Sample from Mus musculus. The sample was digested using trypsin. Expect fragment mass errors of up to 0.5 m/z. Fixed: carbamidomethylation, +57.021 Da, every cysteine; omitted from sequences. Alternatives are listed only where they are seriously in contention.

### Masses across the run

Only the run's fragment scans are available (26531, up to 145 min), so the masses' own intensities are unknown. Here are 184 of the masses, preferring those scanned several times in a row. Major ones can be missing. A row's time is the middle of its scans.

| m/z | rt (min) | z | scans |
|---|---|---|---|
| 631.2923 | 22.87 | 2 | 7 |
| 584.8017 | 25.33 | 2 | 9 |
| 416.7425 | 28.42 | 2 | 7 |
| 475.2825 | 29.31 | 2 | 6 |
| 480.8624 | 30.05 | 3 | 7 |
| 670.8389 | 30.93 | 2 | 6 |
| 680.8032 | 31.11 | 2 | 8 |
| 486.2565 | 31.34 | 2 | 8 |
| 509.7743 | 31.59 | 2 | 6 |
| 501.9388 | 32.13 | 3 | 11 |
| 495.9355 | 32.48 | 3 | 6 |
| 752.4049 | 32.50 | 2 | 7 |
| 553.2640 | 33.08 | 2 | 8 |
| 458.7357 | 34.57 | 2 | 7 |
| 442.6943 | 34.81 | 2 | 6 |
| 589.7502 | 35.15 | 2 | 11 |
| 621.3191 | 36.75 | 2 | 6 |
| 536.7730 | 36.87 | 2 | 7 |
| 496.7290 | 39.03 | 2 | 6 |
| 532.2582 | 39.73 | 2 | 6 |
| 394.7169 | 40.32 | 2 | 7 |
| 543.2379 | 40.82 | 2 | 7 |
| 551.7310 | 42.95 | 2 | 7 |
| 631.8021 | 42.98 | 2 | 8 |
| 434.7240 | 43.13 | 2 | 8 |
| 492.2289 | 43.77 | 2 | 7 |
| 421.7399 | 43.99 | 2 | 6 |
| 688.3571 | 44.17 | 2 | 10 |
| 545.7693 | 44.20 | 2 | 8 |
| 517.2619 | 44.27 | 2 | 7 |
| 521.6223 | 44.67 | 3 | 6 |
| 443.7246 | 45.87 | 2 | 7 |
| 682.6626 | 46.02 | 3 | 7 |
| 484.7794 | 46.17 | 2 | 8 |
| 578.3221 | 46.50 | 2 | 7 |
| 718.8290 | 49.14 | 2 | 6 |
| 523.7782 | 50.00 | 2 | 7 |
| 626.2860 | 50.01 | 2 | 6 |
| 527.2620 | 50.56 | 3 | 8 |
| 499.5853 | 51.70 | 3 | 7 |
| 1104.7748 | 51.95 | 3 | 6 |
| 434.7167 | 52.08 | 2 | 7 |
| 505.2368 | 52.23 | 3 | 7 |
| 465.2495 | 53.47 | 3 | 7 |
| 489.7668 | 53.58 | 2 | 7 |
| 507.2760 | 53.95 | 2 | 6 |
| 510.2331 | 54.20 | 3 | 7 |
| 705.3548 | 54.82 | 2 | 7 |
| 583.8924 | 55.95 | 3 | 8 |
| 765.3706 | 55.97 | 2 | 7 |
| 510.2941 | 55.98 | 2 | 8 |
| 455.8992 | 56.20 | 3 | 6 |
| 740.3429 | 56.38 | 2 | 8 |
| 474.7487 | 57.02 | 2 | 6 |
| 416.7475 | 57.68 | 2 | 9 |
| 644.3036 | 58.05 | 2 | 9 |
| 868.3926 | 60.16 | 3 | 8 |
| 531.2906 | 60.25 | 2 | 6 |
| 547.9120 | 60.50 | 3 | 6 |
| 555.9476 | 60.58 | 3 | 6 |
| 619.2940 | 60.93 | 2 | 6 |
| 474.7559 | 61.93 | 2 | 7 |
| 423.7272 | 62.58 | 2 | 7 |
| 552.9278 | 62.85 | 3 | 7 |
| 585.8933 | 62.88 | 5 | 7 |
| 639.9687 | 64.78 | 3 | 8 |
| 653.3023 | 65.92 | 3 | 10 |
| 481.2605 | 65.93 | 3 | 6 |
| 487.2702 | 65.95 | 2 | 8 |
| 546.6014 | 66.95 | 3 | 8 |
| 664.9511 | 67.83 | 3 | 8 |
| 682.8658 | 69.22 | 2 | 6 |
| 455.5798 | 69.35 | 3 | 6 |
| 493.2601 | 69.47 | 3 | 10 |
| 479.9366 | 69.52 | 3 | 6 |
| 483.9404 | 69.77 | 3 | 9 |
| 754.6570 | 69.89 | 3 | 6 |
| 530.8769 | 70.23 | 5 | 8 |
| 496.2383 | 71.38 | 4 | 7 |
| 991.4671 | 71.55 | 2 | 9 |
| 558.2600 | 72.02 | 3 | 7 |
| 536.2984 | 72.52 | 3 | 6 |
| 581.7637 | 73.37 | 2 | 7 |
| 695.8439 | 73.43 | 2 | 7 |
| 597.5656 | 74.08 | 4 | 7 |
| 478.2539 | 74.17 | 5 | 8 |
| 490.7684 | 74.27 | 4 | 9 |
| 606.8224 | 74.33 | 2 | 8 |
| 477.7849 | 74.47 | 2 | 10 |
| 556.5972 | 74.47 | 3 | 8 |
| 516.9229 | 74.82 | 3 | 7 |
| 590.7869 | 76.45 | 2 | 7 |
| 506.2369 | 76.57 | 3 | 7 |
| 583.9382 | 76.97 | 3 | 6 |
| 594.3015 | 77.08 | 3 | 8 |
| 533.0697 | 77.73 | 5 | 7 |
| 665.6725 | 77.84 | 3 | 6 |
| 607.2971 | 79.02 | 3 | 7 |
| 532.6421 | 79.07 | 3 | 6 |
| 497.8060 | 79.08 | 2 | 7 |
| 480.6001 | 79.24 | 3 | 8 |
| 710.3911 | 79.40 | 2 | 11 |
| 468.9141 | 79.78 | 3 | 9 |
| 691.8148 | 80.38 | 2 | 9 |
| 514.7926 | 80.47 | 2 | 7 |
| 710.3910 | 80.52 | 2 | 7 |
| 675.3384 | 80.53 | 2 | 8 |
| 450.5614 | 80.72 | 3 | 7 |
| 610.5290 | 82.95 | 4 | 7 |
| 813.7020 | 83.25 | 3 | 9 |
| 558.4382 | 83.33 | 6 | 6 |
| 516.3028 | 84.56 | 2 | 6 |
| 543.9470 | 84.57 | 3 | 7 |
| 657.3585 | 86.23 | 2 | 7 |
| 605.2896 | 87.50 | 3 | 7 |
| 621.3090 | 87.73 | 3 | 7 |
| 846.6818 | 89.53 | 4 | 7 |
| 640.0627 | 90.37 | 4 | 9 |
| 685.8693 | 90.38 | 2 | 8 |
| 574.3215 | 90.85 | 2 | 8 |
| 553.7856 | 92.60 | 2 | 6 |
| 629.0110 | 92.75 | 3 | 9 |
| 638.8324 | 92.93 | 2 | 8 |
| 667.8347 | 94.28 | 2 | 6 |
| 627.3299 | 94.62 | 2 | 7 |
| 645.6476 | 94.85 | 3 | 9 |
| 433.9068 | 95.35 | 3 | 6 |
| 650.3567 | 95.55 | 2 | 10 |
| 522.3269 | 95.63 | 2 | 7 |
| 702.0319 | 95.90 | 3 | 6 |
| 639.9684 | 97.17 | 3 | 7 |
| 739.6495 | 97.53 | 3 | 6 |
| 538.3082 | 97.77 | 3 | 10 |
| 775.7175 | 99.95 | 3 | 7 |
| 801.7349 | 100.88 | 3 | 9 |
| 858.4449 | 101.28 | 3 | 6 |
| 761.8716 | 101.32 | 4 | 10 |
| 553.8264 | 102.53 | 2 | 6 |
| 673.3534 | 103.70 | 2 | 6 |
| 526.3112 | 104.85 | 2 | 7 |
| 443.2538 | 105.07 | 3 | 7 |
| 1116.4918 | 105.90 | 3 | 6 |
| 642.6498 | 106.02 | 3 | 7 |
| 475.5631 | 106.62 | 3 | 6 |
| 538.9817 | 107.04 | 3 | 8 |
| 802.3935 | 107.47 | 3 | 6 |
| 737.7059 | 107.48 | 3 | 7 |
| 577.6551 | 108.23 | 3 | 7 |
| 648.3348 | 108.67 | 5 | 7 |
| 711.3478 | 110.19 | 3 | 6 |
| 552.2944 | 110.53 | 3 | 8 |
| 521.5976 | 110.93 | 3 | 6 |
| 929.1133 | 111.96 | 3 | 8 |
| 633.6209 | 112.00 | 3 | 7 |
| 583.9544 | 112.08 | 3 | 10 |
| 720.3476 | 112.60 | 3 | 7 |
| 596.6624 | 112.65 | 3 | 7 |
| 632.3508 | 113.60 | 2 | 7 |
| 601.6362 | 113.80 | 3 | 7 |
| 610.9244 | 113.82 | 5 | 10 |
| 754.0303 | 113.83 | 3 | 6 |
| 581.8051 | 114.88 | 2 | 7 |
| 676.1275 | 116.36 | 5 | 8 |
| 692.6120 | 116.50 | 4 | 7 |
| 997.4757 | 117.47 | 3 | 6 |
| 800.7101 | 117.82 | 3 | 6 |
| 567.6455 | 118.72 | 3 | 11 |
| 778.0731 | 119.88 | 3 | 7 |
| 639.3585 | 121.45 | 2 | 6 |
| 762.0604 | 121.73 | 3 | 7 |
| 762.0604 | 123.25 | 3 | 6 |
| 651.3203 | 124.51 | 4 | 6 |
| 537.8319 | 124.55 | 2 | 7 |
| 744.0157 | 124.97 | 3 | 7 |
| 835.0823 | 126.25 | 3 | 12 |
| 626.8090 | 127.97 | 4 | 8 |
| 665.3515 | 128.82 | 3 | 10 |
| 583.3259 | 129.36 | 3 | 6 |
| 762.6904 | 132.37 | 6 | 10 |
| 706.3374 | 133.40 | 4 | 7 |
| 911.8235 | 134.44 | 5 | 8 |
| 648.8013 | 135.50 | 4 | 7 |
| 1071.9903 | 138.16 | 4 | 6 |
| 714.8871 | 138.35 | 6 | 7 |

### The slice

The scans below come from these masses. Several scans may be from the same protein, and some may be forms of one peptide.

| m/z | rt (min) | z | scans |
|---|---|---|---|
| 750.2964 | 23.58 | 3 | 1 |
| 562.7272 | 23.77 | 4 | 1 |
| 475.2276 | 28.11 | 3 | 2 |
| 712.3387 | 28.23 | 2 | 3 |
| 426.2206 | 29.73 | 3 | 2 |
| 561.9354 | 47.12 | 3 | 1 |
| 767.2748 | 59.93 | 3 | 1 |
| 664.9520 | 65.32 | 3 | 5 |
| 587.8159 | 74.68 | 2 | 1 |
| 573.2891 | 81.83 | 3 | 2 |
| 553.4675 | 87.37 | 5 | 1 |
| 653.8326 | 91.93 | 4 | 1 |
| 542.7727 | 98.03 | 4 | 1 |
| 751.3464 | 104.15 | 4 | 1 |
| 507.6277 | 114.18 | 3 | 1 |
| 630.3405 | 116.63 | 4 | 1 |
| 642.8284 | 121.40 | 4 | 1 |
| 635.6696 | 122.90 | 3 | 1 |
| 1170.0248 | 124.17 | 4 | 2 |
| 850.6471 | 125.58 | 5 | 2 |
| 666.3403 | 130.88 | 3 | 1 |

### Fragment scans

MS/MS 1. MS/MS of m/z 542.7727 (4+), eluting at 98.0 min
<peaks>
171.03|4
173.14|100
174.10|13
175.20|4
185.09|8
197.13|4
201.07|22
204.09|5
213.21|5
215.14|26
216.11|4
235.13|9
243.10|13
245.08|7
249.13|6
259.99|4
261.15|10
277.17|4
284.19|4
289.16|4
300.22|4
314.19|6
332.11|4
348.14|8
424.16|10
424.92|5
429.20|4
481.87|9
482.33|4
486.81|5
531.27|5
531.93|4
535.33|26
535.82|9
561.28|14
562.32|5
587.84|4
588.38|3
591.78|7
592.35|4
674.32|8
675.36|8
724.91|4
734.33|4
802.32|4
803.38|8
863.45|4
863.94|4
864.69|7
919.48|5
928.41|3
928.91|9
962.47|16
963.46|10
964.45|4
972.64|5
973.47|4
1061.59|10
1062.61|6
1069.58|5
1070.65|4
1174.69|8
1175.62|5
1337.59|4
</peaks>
Candidate peptides:
* SILEGSDEYLVCKIHYGGK (prob. 0.99)
Source protein: Immunoglobulin heavy constant mu (Ighm, P01872)
Annotated peaks: 173.14 [a2], 201.07 [b2], 204.09 [y2], 243.10 [y3-H2O], 261.15 [y3], 314.19 [b3], 424.16 [y4], 481.87 [y8²⁺], 531.27 [y9²⁺], 561.28 [y5], 562.32 [y5 13C], 587.84 [y10²⁺], 674.32 [y6], 724.91 [y12-H2O²⁺], 803.38 [a8], 863.45 [y15²⁺], 962.47 [y8], 963.46 [y8 13C], 1061.59 [y9], 1062.61 [y9 13C], 1174.69 [y10], 1175.62 [y10 13C]

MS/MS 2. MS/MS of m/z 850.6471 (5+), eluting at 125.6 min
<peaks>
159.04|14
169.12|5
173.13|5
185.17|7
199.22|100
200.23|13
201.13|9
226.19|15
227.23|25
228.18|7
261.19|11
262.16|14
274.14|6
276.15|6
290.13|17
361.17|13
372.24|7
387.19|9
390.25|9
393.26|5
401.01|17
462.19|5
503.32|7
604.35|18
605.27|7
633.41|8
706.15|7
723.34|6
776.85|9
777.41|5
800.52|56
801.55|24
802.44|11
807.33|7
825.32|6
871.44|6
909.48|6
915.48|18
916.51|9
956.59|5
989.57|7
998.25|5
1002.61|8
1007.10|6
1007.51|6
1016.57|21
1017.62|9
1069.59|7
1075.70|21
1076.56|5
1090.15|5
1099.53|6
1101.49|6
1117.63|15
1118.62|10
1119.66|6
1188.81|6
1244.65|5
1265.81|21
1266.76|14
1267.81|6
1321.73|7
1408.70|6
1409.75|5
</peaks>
Candidate peptides:
* LICEATNFTPKPITVSWLKDGKLVESGFTTDPVTIENK (prob. 0.90)
Source protein: Immunoglobulin heavy constant mu (Ighm, P01872)
Annotated peaks: 159.04 [immonium W], 199.22 [a2], 227.23 [b2], 261.19 [y2], 372.24 [y3-H2O], 387.19 [b3], 390.25 [y3], 401.01 [y7²⁺], 503.32 [y4], 604.35 [y5], 605.27 [y5 13C], 800.52 [y7], 801.55 [y7 13C], 915.48 [y8], 916.51 [y8 13C], 1016.57 [y9], 1017.62 [y9 13C], 1099.53 [y10-H2O], 1117.63 [y10], 1118.62 [y10 13C], 1321.73 [y12], 1408.70 [y13], 1409.75 [y13 13C]

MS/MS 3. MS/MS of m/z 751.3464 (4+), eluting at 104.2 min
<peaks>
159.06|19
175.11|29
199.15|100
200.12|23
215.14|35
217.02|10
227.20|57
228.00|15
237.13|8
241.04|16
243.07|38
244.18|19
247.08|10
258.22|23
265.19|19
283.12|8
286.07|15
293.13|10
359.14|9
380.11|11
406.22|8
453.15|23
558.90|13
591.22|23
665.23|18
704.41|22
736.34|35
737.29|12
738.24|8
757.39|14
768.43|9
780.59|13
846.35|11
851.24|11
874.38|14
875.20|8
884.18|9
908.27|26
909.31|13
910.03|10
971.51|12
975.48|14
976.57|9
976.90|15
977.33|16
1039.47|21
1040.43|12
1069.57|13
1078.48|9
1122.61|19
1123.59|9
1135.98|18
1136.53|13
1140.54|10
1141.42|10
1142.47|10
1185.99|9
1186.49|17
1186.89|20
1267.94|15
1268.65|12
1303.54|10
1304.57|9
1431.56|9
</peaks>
Candidate peptides:
* LLLEYTDTSYEDKKYTMGDAPDYDR (prob. 0.99)
Source protein: Glutathione S-transferase Mu 2 (Gstm2, P15626)
Annotated peaks: 175.11 [y1], 199.15 [a2], 227.20 [b2], 453.15 [y3], 665.23 [y5], 736.34 [y6], 737.29 [y6 13C], 780.59 [y13²⁺], 851.24 [y7], 908.27 [y8], 909.31 [y8 13C], 1039.47 [y9], 1040.43 [y9 13C], 1135.98 [y19²⁺], 1140.54 [y10], 1186.49 [y20²⁺], 1267.94 [y21²⁺], 1303.54 [y11], 1304.57 [y11 13C], 1431.56 [y12]

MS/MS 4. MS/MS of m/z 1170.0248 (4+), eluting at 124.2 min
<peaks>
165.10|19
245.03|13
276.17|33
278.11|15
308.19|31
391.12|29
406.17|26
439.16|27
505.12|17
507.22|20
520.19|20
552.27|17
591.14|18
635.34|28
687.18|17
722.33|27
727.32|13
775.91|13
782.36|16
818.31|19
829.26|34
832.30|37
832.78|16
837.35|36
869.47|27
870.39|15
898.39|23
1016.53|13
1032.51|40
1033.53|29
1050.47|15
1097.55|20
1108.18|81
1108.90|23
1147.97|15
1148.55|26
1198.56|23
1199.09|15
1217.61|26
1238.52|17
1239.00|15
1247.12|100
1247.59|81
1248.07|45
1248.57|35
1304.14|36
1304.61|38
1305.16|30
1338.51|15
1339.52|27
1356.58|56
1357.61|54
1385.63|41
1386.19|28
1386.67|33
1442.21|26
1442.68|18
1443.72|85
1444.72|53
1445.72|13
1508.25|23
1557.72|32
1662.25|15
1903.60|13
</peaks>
Candidate peptides:
* FQDEATCKDTCPPLMLYNPTTYQMDVNPEGKYSFGATCVK (prob. 0.99)
Source protein: Epidermal growth factor receptor (Egfr, Q01279)
Annotated peaks: 276.17 [b2], 391.12 [b3], 406.17 [y3], 507.22 [y4], 520.19 [b4], 591.14 [b5], 635.34 [y6], 722.33 [y13²⁺], 727.32 [b12²⁺], 775.91 [b13²⁺], 782.36 [y7], 829.26 [y15²⁺], 832.30 [b14²⁺], 869.47 [y8], 870.39 [y8 13C], 1032.51 [y9], 1033.53 [y9 13C], 1097.55 [y19²⁺], 1108.18 [y29³⁺], 1147.97 [y20²⁺], 1198.56 [y21²⁺], 1217.61 [y11], 1247.12 [y22²⁺], 1304.14 [y23²⁺], 1338.51 [b11-H2O], 1339.52 [b11-NH3], 1356.58 [b11], 1357.61 [b11 13C], 1385.63 [y24²⁺], 1442.21 [y25²⁺], 1443.72 [y13], 1444.72 [y13 13C], 1557.72 [y14]

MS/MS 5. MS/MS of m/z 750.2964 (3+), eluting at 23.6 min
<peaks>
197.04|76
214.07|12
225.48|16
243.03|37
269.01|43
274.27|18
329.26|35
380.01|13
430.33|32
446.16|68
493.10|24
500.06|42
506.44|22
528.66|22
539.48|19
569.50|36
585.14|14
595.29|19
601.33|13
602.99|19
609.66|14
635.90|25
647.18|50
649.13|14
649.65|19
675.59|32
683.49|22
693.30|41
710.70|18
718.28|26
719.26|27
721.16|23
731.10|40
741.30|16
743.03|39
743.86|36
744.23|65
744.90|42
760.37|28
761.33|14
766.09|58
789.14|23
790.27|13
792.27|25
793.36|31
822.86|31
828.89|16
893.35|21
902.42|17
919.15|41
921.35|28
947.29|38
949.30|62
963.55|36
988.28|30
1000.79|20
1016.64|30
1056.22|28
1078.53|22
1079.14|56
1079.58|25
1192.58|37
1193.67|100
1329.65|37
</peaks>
Candidate peptides:
* GRSPSDCCHN[+0.9840]QCAAGCTGPR (prob. 0.45)
* GRSPSDCCHNQ[+0.9840]CAAGCTGPR (prob. 0.35)
Too few site-determining ions to place the modification firmly.
Source protein: Epidermal growth factor receptor (Egfr, Q01279)
Annotated peaks under the best match: 214.07 [b2], 329.26 [y3], 430.33 [y4], 539.48 [y10²⁺], 647.18 [y6], 718.28 [y7], 731.10 [b12²⁺], 760.37 [b7], 761.33 [b7 13C], 902.42 [b8-H2O], 949.30 [y9], 1192.58 [y11], 1329.65 [y12]

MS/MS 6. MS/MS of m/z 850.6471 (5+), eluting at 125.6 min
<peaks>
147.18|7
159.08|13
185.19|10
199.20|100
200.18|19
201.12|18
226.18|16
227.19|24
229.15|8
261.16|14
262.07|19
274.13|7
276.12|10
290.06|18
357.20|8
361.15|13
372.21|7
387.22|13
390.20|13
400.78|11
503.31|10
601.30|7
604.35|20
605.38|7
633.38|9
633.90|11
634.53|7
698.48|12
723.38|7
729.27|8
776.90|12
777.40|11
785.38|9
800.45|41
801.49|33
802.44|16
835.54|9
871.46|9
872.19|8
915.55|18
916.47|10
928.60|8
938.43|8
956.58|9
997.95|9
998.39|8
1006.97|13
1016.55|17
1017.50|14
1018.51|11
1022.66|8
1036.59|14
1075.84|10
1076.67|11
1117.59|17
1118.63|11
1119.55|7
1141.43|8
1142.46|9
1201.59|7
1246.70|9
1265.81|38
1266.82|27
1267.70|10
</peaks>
Same precursor as scan 2 and at about the same time. The peaks in common include that scan's y3, y4, y5, y7, y7²⁺, y8, y9 and y10.
Candidate peptides:
* LICEATNFTPKPITVSWLKDGKLVESGFTTDPVTIENK (prob. 0.90)
Source protein: Immunoglobulin heavy constant mu (Ighm, P01872)
Annotated peaks: 147.18 [y1], 159.08 [immonium W], 199.20 [a2], 227.19 [b2], 261.16 [y2], 372.21 [y3-H2O], 387.22 [b3], 390.20 [y3], 400.78 [y7²⁺], 503.31 [y4], 604.35 [y5], 605.38 [y5 13C], 785.38 [b7-NH3], 800.45 [y7], 915.55 [y8], 916.47 [y8 13C], 1016.55 [y9], 1017.50 [y9 13C], 1036.59 [b18²⁺], 1117.59 [y10], 1118.63 [y10 13C], 1246.70 [y11-H2O]

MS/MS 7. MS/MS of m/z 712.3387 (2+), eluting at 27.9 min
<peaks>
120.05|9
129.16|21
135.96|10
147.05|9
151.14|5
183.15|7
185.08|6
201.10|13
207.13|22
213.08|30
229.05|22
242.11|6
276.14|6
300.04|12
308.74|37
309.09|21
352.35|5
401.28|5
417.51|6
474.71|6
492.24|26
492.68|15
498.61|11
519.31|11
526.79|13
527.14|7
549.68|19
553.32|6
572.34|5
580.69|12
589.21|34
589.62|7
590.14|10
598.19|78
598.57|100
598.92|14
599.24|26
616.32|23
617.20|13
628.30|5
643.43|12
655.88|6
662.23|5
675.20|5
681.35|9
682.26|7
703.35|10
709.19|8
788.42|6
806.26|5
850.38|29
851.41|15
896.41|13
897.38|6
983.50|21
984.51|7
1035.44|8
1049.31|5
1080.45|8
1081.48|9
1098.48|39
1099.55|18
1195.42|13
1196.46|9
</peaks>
Candidate peptides:
* IDPDSGGTKYNEK (prob. 0.99)
Source protein: Immunoglobulin heavy chain variable region (IGHVDJ, A2KTK0)
Annotated peaks: 129.16 [y1-H2O], 135.96 [immonium Y], 147.05 [y1], 201.10 [a2], 229.05 [b2], 276.14 [y2], 309.09 [b3-NH3], 492.24 [y9²⁺], 549.68 [y10²⁺], 553.32 [y4], 589.21 [y11-H2O²⁺], 598.57 [y11²⁺], 655.88 [y12²⁺], 681.35 [y5], 703.35 [prec-H2O²⁺], 896.41 [y8], 897.38 [y8 13C], 983.50 [y9], 984.51 [y9 13C], 1080.45 [y10-H2O], 1081.48 [y10-NH3], 1098.48 [y10], 1099.55 [y10 13C], 1195.42 [y11], 1196.46 [y11 13C]

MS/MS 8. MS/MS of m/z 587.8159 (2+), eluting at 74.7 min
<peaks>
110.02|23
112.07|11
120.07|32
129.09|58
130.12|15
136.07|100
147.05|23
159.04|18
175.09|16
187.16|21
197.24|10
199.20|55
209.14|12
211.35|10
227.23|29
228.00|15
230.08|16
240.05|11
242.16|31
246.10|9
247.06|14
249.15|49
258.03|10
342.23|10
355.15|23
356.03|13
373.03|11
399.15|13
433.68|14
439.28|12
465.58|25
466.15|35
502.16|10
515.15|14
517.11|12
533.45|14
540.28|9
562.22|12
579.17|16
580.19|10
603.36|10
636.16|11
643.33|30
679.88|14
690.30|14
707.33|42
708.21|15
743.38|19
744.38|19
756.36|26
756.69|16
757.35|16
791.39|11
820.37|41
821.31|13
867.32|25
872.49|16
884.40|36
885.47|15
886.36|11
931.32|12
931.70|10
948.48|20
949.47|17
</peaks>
Candidate peptides: no reliable match

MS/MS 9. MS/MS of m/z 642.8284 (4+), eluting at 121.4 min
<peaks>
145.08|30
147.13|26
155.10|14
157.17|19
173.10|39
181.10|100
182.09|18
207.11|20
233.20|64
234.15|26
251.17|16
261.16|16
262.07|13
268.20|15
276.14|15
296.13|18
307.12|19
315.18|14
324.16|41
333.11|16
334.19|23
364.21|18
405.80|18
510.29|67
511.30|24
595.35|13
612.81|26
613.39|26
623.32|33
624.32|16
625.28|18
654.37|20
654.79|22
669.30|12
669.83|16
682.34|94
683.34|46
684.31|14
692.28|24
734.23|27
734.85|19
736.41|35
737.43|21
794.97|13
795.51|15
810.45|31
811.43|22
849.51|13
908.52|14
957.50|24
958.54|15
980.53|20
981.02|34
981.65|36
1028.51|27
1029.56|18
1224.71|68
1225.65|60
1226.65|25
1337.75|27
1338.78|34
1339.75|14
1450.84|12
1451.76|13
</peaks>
Candidate peptides:
* YCTAISGDLHILPVAFKGDSFTR (prob. 0.99)
Source protein: Epidermal growth factor receptor (Egfr, Q01279)
Annotated peaks: 157.17 [y1-H2O], 276.14 [y2], 296.13 [a2], 324.16 [b2], 405.80 [y7²⁺], 510.29 [y4], 511.30 [y4 13C], 612.81 [y11²⁺], 625.28 [y5], 654.37 [y18³⁺], 669.83 [y12²⁺], 682.34 [y6], 683.34 [y6 13C], 810.45 [y7], 908.52 [y16²⁺], 957.50 [y8], 958.54 [y8 13C], 980.53 [y18²⁺], 981.65 [b9], 1028.51 [y9], 1029.56 [y9 13C], 1224.71 [y11], 1225.65 [y11 13C], 1337.75 [y12], 1450.84 [y13], 1451.76 [y13 13C]

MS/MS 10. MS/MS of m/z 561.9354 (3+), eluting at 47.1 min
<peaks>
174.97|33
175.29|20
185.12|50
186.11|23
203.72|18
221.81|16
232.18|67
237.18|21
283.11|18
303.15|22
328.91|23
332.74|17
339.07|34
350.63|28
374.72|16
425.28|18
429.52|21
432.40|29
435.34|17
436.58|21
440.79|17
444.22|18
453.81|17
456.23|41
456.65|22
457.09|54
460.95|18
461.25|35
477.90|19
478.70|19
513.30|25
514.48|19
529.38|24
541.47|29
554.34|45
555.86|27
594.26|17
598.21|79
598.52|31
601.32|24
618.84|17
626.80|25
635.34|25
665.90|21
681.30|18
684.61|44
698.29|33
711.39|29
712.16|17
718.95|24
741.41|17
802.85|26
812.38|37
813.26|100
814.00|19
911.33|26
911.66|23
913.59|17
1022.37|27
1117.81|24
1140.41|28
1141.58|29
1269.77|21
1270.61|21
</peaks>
Candidate peptides:
* TTDPETQVTLHNN[+0.9840]GR (prob. 0.95)
Source protein: Platelet-derived growth factor receptor alpha (Pdgfra, P26618)
Annotated peaks: 174.97 [y1], 185.12 [b2-H2O], 232.18 [y2], 436.58 [b8²⁺], 444.22 [y4-NH3], 456.23 [y8²⁺], 461.25 [y4], 598.21 [y5], 635.34 [y11²⁺], 711.39 [y6], 741.41 [y13²⁺], 812.38 [y7], 911.33 [y8], 1140.41 [y10], 1269.77 [y11]

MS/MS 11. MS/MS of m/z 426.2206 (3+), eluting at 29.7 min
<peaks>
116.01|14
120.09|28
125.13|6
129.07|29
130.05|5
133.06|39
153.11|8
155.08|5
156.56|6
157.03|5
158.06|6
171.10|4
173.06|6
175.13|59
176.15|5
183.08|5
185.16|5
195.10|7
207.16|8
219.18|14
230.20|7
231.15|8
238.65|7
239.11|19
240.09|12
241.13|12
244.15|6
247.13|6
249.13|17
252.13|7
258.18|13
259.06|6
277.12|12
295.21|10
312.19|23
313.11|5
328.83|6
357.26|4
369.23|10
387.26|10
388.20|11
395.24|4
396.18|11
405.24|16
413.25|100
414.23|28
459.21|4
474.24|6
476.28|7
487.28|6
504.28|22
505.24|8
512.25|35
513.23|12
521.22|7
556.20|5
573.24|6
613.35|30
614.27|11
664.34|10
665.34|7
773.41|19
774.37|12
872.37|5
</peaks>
Candidate peptides:
* KEFVCTVTHR (prob. 0.99)
Source protein: Immunoglobulin heavy constant mu (Ighm, P01872)
Annotated peaks: 120.09 [immonium F], 156.56 [y2²⁺], 158.06 [y1-NH3], 175.13 [y1], 207.16 [y3²⁺], 230.20 [a2], 241.13 [b2-NH3], 258.18 [b2], 295.21 [y2-NH3], 312.19 [y2], 387.26 [b3-H2O or y6²⁺], 388.20 [b3-NH3], 395.24 [y3-H2O], 396.18 [y3-NH3], 405.24 [b3], 413.25 [y3], 414.23 [y3 13C], 476.28 [a4], 487.28 [b4-NH3], 504.28 [b4], 505.24 [b4 13C], 512.25 [y4], 513.23 [y4 13C], 613.35 [y5], 614.27 [y5 13C], 664.34 [b5], 773.41 [y6], 774.37 [y6 13C], 872.37 [y7]

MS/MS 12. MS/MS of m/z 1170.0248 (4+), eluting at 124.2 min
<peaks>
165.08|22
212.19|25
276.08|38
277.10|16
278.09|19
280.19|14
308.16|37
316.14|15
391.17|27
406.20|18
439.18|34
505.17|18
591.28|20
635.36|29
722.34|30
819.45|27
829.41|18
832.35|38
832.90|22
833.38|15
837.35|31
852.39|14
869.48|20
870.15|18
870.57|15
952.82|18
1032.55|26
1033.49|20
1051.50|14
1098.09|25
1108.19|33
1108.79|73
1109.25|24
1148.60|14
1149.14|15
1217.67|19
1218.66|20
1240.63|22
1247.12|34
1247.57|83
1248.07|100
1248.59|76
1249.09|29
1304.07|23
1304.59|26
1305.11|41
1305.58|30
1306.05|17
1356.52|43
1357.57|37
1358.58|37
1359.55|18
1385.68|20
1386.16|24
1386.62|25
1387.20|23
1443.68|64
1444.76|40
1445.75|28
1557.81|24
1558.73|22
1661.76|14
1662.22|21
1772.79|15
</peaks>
The same precursor as scan 4 and at about the same time. Shared peaks include scan 4's y13, y13²⁺, y14, y15²⁺, y22²⁺, y23²⁺, y24²⁺ and y29³⁺.
Candidate peptides:
* FQDEATCKDTCPPLMLYNPTTYQMDVNPEGKYSFGATCVK (prob. 0.90)
Source protein: Epidermal growth factor receptor (Egfr, Q01279)
Annotated peaks: 276.08 [b2], 391.17 [b3], 406.20 [y3], 591.28 [b5], 635.36 [y6], 722.34 [y13²⁺], 829.41 [y15²⁺], 832.35 [b14²⁺], 852.39 [b7 or y8-NH3], 869.48 [y8], 1032.55 [y9], 1033.49 [y9 13C], 1108.19 [y29³⁺], 1217.67 [y11], 1247.57 [y22²⁺], 1304.59 [y23²⁺], 1356.52 [b11], 1357.57 [b11 13C], 1385.68 [y24²⁺], 1386.62 [y36³⁺], 1443.68 [y13], 1444.76 [y13 13C], 1557.81 [y14], 1558.73 [y14 13C], 1661.76 [y29²⁺]

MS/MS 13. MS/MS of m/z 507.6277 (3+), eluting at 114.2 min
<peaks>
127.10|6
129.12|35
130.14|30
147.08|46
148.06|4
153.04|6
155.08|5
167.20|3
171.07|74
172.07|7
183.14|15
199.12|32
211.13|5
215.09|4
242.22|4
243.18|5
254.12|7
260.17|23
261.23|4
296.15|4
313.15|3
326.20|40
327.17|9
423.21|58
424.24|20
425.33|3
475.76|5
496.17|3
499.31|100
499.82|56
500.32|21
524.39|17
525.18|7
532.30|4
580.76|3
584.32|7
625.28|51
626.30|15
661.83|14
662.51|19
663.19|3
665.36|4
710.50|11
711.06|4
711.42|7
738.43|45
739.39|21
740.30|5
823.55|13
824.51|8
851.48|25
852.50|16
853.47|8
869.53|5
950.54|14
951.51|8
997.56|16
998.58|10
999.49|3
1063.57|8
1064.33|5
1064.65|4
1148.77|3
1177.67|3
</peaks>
Candidate peptides:
* TPPLDPRELEILK (prob. 0.99)
Source protein: Epidermal growth factor receptor (Egfr, Q01279)
Annotated peaks: 129.12 [y1-H2O], 147.08 [y1], 171.07 [a2], 199.12 [b2], 242.22 [y2-H2O], 243.18 [y2-NH3], 260.17 [y2], 296.15 [b3], 499.31 [y8²⁺], 524.39 [b5], 661.83 [y11²⁺], 710.50 [y12²⁺], 997.56 [y8], 998.58 [y8 13C]

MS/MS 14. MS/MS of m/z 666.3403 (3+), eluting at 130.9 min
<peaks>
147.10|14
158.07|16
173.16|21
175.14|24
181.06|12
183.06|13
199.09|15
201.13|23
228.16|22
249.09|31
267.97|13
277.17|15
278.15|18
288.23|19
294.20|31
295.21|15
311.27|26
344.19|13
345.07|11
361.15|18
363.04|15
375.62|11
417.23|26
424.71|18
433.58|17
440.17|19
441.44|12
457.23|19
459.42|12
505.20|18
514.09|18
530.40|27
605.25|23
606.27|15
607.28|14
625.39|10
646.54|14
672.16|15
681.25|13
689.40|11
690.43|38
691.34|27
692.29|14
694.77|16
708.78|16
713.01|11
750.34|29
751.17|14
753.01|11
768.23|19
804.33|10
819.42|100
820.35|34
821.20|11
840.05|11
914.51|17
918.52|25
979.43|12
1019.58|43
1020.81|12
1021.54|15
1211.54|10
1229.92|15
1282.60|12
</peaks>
Candidate peptides:
* FELNTYPLTVECLELR (prob. 0.99)
Source protein: N-acetyllactosaminide beta-1,6-N-acetylglucosaminyl-transferase (Gcnt2, P97402)
Annotated peaks: 158.07 [y1-NH3], 175.14 [y1], 249.09 [a2], 277.17 [b2], 288.23 [y2], 417.23 [y3], 530.40 [y4], 605.25 [b5], 690.43 [y5], 750.34 [b6-H2O], 751.17 [b6-H2O 13C], 768.23 [b6], 804.33 [y13²⁺], 819.42 [y6], 820.35 [y6 13C], 918.52 [y7], 1019.58 [y8]

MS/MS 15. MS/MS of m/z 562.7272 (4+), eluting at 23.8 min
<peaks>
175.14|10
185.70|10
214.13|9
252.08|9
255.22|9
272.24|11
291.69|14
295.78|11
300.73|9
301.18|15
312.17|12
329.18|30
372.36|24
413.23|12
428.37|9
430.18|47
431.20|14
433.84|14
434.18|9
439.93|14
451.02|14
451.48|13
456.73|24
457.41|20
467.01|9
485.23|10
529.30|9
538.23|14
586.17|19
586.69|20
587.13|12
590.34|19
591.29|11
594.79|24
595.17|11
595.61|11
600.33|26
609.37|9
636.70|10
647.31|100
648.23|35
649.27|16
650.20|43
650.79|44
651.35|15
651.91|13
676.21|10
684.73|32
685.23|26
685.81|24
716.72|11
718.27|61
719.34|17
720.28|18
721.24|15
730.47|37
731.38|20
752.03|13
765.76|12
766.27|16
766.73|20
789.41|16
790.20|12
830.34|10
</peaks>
Candidate peptides:
* GRSPSDCCHNQCAAGCTGPR (prob. 0.99)
Source protein: Epidermal growth factor receptor (Egfr, Q01279)
Annotated peaks: 175.14 [y1], 214.13 [b2], 272.24 [y2], 300.73 [b6²⁺], 301.18 [b3], 312.17 [y3-NH3], 329.18 [y3], 413.23 [y4-NH3], 430.18 [y4], 431.20 [y4 13C], 485.23 [b5], 586.17 [b10²⁺], 590.34 [y5], 600.33 [b6], 647.31 [y6], 648.23 [y6 13C], 650.20 [b11²⁺ or y17³⁺], 718.27 [y7], 719.34 [y7 13C], 730.47 [b12²⁺], 765.76 [b13²⁺], 789.41 [y8]

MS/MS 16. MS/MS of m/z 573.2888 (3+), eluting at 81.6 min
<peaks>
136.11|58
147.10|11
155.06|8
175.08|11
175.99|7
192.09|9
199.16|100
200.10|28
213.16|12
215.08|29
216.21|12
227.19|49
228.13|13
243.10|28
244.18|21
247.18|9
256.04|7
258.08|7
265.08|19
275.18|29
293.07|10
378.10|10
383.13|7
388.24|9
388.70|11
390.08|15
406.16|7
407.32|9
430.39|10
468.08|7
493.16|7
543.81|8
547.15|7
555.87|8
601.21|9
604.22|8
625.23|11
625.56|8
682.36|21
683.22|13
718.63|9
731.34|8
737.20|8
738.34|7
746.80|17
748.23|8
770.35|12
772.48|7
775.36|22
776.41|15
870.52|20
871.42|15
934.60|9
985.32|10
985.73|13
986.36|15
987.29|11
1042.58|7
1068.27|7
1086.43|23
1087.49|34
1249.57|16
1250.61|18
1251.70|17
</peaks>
Relative to scan 3, this peptide measures about 1284.51 Da lighter. Recurring here: scan 3's b2. Moved by the same mass, divided by the ion's charge: that scan's y12 to 147.10 (y1 here), y20²⁺ to 543.81 (y9²⁺ here), y21²⁺ to 625.23 (y10²⁺ here).
Candidate peptides:
* LLLEYTDTSYEDKK (prob. 0.99)
Source protein: Glutathione S-transferase Mu 2 (Gstm2, P15626)
Annotated peaks: 136.11 [immonium Y], 147.10 [y1], 199.16 [a2], 227.19 [b2], 258.08 [y2-NH3], 275.18 [y2], 390.08 [y3], 493.16 [y8²⁺], 543.81 [y9²⁺], 625.23 [y10²⁺], 682.36 [y5], 746.80 [y12²⁺], 870.52 [y7], 985.32 [y8], 1086.43 [y9], 1249.57 [y10]

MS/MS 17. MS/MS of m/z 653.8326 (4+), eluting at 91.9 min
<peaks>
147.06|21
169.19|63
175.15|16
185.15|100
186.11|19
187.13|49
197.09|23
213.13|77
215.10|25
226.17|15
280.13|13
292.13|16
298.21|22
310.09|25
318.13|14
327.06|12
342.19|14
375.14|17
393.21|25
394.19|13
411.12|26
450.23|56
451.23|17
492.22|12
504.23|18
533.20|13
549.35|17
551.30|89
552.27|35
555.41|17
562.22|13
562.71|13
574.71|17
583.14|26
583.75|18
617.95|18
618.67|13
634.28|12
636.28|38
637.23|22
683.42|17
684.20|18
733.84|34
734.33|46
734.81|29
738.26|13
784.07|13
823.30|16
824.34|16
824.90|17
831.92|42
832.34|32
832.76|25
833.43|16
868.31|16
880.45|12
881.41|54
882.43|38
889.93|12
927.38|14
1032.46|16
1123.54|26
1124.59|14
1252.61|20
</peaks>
Candidate peptides:
* LVESGFTTDPVTIENKGSTPQTYK (prob. 0.99)
Source protein: Immunoglobulin heavy constant mu (Ighm, P01872)
Annotated peaks: 147.06 [y1], 185.15 [a2], 213.13 [b2], 292.13 [y2-H2O], 310.09 [y2], 342.19 [b3], 393.21 [y3-H2O], 411.12 [y3], 562.22 [y10²⁺], 636.28 [y5], 683.42 [y12²⁺], 733.84 [y13²⁺], 734.33 [b7], 824.34 [y7], 831.92 [y15²⁺], 880.45 [y16-H2O²⁺], 881.41 [y8], 882.43 [y8 13C], 889.93 [y16²⁺], 1123.54 [y10], 1124.59 [y10 13C], 1252.61 [y11]

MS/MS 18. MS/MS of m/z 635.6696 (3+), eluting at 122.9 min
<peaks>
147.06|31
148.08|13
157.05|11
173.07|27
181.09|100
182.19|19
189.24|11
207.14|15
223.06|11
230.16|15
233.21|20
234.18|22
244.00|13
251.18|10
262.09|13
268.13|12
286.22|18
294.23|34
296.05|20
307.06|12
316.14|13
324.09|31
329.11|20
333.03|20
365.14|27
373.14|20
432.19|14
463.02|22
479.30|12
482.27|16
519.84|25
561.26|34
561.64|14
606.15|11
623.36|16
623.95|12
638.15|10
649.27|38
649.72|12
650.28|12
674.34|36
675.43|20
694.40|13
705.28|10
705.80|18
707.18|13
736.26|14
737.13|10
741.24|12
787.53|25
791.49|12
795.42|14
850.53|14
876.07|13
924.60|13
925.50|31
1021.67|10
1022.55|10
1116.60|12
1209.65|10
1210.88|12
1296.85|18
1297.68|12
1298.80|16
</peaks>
Against scan 9, this peptide measures about 663.30 Da lighter. Recurring here: that scan's b2. Shifted by that mass: scan 9's y7 to 147.06 (y1 here), y8 to 294.23 (y2 here), y9 to 365.14 (y3 here), y11 to 561.26 (y5 here), y12 to 674.34 (y6 here).
Candidate peptides:
* YCTAISGDLHILPVAFK (prob. 0.99)
Source protein: Epidermal growth factor receptor (Egfr, Q01279)
Annotated peaks: 147.06 [y1], 294.23 [y2], 296.05 [a2], 324.09 [b2], 365.14 [y3], 463.02 [y8²⁺], 482.27 [b9-H2O²⁺], 561.26 [y5], 649.27 [y12²⁺], 674.34 [y6], 675.43 [y6 13C], 705.80 [y13²⁺], 741.24 [y14²⁺], 787.53 [y7], 791.49 [y15²⁺], 924.60 [y8], 1209.65 [y11], 1296.85 [y12], 1297.68 [y12 13C]

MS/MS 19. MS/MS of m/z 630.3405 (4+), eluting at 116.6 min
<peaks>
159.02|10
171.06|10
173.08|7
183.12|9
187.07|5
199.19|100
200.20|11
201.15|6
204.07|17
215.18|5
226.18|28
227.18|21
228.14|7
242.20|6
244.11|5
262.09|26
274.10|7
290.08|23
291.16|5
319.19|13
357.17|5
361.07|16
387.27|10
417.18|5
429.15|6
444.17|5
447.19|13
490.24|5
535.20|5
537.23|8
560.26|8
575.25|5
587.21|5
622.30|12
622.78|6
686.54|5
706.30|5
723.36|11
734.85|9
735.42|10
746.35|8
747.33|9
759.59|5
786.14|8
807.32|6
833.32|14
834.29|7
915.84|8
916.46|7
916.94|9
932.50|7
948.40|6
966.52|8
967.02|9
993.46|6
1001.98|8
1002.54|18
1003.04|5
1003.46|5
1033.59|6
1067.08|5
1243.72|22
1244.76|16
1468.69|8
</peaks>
Candidate peptides:
* LICEATNFTPKPITVSWLKDGK (prob. 0.99)
Source protein: Immunoglobulin heavy constant mu (Ighm, P01872)
Annotated peaks: 159.02 [immonium W], 187.07 [y2-NH3], 199.19 [a2], 204.07 [y2], 319.19 [y3], 387.27 [b3], 417.18 [y7²⁺], 429.15 [y4-H2O], 447.19 [y4], 560.26 [y5], 587.21 [b5], 622.30 [y11²⁺], 686.54 [y12²⁺], 735.42 [y13²⁺], 746.35 [y6], 833.32 [y7], 834.29 [y7 13C], 915.84 [y16²⁺], 967.02 [y17²⁺], 1002.54 [y18²⁺], 1033.59 [y9], 1243.72 [y11], 1244.76 [y11 13C], 1468.69 [y13 or b13-NH3]

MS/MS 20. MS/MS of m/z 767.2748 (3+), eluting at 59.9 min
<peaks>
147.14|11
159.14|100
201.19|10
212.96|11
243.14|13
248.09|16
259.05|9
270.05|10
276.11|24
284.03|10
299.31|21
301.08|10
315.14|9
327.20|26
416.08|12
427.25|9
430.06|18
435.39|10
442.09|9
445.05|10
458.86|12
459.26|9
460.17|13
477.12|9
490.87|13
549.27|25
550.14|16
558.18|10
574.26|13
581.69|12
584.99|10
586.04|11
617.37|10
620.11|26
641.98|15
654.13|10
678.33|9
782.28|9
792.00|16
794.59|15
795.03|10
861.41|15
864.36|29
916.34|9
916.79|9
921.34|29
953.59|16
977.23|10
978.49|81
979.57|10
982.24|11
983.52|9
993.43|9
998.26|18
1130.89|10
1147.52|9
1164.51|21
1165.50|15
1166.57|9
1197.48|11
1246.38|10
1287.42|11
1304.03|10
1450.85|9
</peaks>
Candidate peptides:
* CDPSCPN[+0.9840]GSCWGGGEENCQK (prob. 0.90)
Source protein: Epidermal growth factor receptor (Egfr, Q01279)
Annotated peaks: 147.14 [y1], 159.14 [immonium W], 248.09 [a2], 276.11 [b2], 442.09 [b4-H2O], 460.17 [b4], 549.27 [y4], 620.11 [b5], 678.33 [y5], 864.36 [y7], 978.49 [y9], 979.57 [y9 13C], 1147.52 [y10-NH3], 1164.51 [y10], 1165.50 [y10 13C]

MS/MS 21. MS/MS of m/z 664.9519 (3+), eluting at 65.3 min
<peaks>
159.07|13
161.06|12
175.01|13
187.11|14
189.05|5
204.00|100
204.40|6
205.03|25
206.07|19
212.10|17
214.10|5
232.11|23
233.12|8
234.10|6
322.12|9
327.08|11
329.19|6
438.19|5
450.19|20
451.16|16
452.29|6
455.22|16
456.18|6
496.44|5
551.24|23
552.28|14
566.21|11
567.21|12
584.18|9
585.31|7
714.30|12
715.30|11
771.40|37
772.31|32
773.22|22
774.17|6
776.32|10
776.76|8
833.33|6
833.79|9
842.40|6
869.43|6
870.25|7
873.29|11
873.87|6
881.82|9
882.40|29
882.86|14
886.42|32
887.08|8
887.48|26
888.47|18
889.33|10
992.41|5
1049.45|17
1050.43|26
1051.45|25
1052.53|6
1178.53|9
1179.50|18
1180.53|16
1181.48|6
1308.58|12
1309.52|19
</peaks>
Candidate peptides: none found

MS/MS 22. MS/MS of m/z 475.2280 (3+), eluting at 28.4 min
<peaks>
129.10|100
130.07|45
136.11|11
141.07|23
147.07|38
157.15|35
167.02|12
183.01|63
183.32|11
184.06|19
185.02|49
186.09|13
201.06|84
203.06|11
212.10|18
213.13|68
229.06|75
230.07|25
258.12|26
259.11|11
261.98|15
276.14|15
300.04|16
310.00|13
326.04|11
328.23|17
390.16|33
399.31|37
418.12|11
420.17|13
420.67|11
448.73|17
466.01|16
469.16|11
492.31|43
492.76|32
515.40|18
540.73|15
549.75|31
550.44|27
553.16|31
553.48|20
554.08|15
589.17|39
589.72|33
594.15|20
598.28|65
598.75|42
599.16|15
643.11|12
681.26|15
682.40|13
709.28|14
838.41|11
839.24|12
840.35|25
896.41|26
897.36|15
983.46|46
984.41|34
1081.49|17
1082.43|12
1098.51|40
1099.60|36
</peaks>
The same neutral mass as scan 7, at another charge. Shared peaks include that scan's y4, y5, y8, y9, y9²⁺, y10, y10²⁺ and y11²⁺.
Candidate peptides:
* IDPDSGGTKYNEK (prob. 0.99)
Source protein: Immunoglobulin heavy chain variable region (IGHVDJ, A2KTK0)
Annotated peaks: 129.10 [y1-H2O], 136.11 [immonium Y], 147.07 [y1], 201.06 [a2], 229.06 [b2], 258.12 [y2-H2O], 276.14 [y2], 326.04 [b3], 390.16 [y3], 399.31 [y11³⁺], 420.17 [y7²⁺], 448.73 [y8²⁺], 469.16 [prec-H2O³⁺], 492.31 [y9²⁺], 540.73 [y10-H2O²⁺], 549.75 [y10²⁺], 553.16 [y4], 598.28 [y11²⁺], 681.26 [y5], 839.24 [y7], 896.41 [y8], 897.36 [y8 13C], 983.46 [y9], 984.41 [y9 13C], 1081.49 [y10-NH3], 1082.43 [y10-NH3 13C], 1098.51 [y10], 1099.60 [y10 13C]

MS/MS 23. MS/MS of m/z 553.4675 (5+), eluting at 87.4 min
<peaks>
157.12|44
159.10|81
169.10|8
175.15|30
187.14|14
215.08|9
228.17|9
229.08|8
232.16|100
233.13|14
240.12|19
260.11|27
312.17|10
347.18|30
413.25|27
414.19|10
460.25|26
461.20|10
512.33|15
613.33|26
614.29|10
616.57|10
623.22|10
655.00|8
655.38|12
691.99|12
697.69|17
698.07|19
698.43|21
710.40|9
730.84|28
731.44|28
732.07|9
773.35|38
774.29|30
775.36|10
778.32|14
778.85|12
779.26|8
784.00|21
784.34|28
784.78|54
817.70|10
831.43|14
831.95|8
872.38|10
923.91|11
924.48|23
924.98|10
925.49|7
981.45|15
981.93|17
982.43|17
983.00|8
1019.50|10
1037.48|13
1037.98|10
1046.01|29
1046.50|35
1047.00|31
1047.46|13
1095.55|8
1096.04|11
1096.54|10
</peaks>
Against scan 11, the neutral mass is about 1486.66 Da heavier. Recurring here: scan 11's y1, y2, y3, y4, y5, y6 and y7.
Candidate peptides:
* GVASVCVEDWNNRKEFVCTVTHR (prob. 0.99)
Source protein: Immunoglobulin heavy constant mu (Ighm, P01872)
Annotated peaks: 157.12 [b2], 159.10 [immonium W], 175.15 [y1], 228.17 [b3], 312.17 [y2], 413.25 [y3], 512.33 [y4], 613.33 [y5], 614.29 [y5 13C], 655.00 [y15³⁺], 655.38 [b7-H2O], 773.35 [y6], 872.38 [y7], 923.91 [y14²⁺], 981.45 [y15²⁺], 1019.50 [y8], 1046.01 [y16²⁺], 1095.55 [y17²⁺]

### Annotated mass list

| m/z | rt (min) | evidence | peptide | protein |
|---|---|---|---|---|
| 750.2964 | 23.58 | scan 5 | GRSPSDCCHN[+0.9840]QCAAGCTGPR (site uncertain) | Egfr |
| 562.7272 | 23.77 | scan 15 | GRSPSDCCHNQCAAGCTGPR | Egfr |
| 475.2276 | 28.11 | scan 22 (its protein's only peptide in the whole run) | IDPDSGGTKYNEK | IGHVDJ (rests on one peptide) |
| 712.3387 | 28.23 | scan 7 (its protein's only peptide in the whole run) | IDPDSGGTKYNEK | IGHVDJ (rests on one peptide) |
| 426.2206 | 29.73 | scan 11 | KEFVCTVTHR | Ighm |
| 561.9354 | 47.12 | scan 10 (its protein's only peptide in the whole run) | TTDPETQVTLHNN[+0.9840]GR | Pdgfra (rests on one peptide) |
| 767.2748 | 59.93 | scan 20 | CDPSCPN[+0.9840]GSCWGGGEENCQK | Egfr |
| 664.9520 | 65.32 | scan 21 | unassigned | - |
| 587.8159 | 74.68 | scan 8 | unassigned | - |
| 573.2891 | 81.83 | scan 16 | LLLEYTDTSYEDKK | Gstm2 |
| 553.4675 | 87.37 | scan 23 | GVASVCVEDWNNRKEFVCTVTHR | Ighm |
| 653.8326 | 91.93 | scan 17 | LVESGFTTDPVTIENKGSTPQTYK | Ighm |
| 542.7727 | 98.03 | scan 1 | SILEGSDEYLVCKIHYGGK | Ighm |
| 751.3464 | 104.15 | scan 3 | LLLEYTDTSYEDKKYTMGDAPDYDR | Gstm2 |
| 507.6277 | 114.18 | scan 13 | TPPLDPRELEILK | Egfr |
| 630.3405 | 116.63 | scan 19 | LICEATNFTPKPITVSWLKDGK | Ighm |
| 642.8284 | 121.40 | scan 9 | YCTAISGDLHILPVAFKGDSFTR | Egfr |
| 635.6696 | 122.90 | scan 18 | YCTAISGDLHILPVAFK | Egfr |
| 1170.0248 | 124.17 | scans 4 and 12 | FQDEATCKDTCPPLMLYNPTTYQMDVNPEGKYSFGATCVK | Egfr |
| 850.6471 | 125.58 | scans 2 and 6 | LICEATNFTPKPITVSWLKDGKLVESGFTTDPVTIENK | Ighm |
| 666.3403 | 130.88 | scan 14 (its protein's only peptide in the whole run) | FELNTYPLTVECLELR | Gcnt2 (rests on one peptide) |

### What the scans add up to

- Scans 1, 2, 6, 11, 17, 19 and 23: 6 peptides of Immunoglobulin heavy constant mu (Ighm, P01872). These scans cover residues 77-95, 133-178 and 287-309 of its 454 residues.
- Scans 3 and 16: 2 peptides of Glutathione S-transferase Mu 2 (Gstm2, P15626). These scans cover residues 19-43 of its 218 residues.
- Scans 4, 5, 9, 12, 13, 15, 18 and 20: 6 peptides of Epidermal growth factor receptor (Egfr, Q01279). These scans cover residues 190-209, 225-244, 254-293 and 361-396 of its 1210 residues.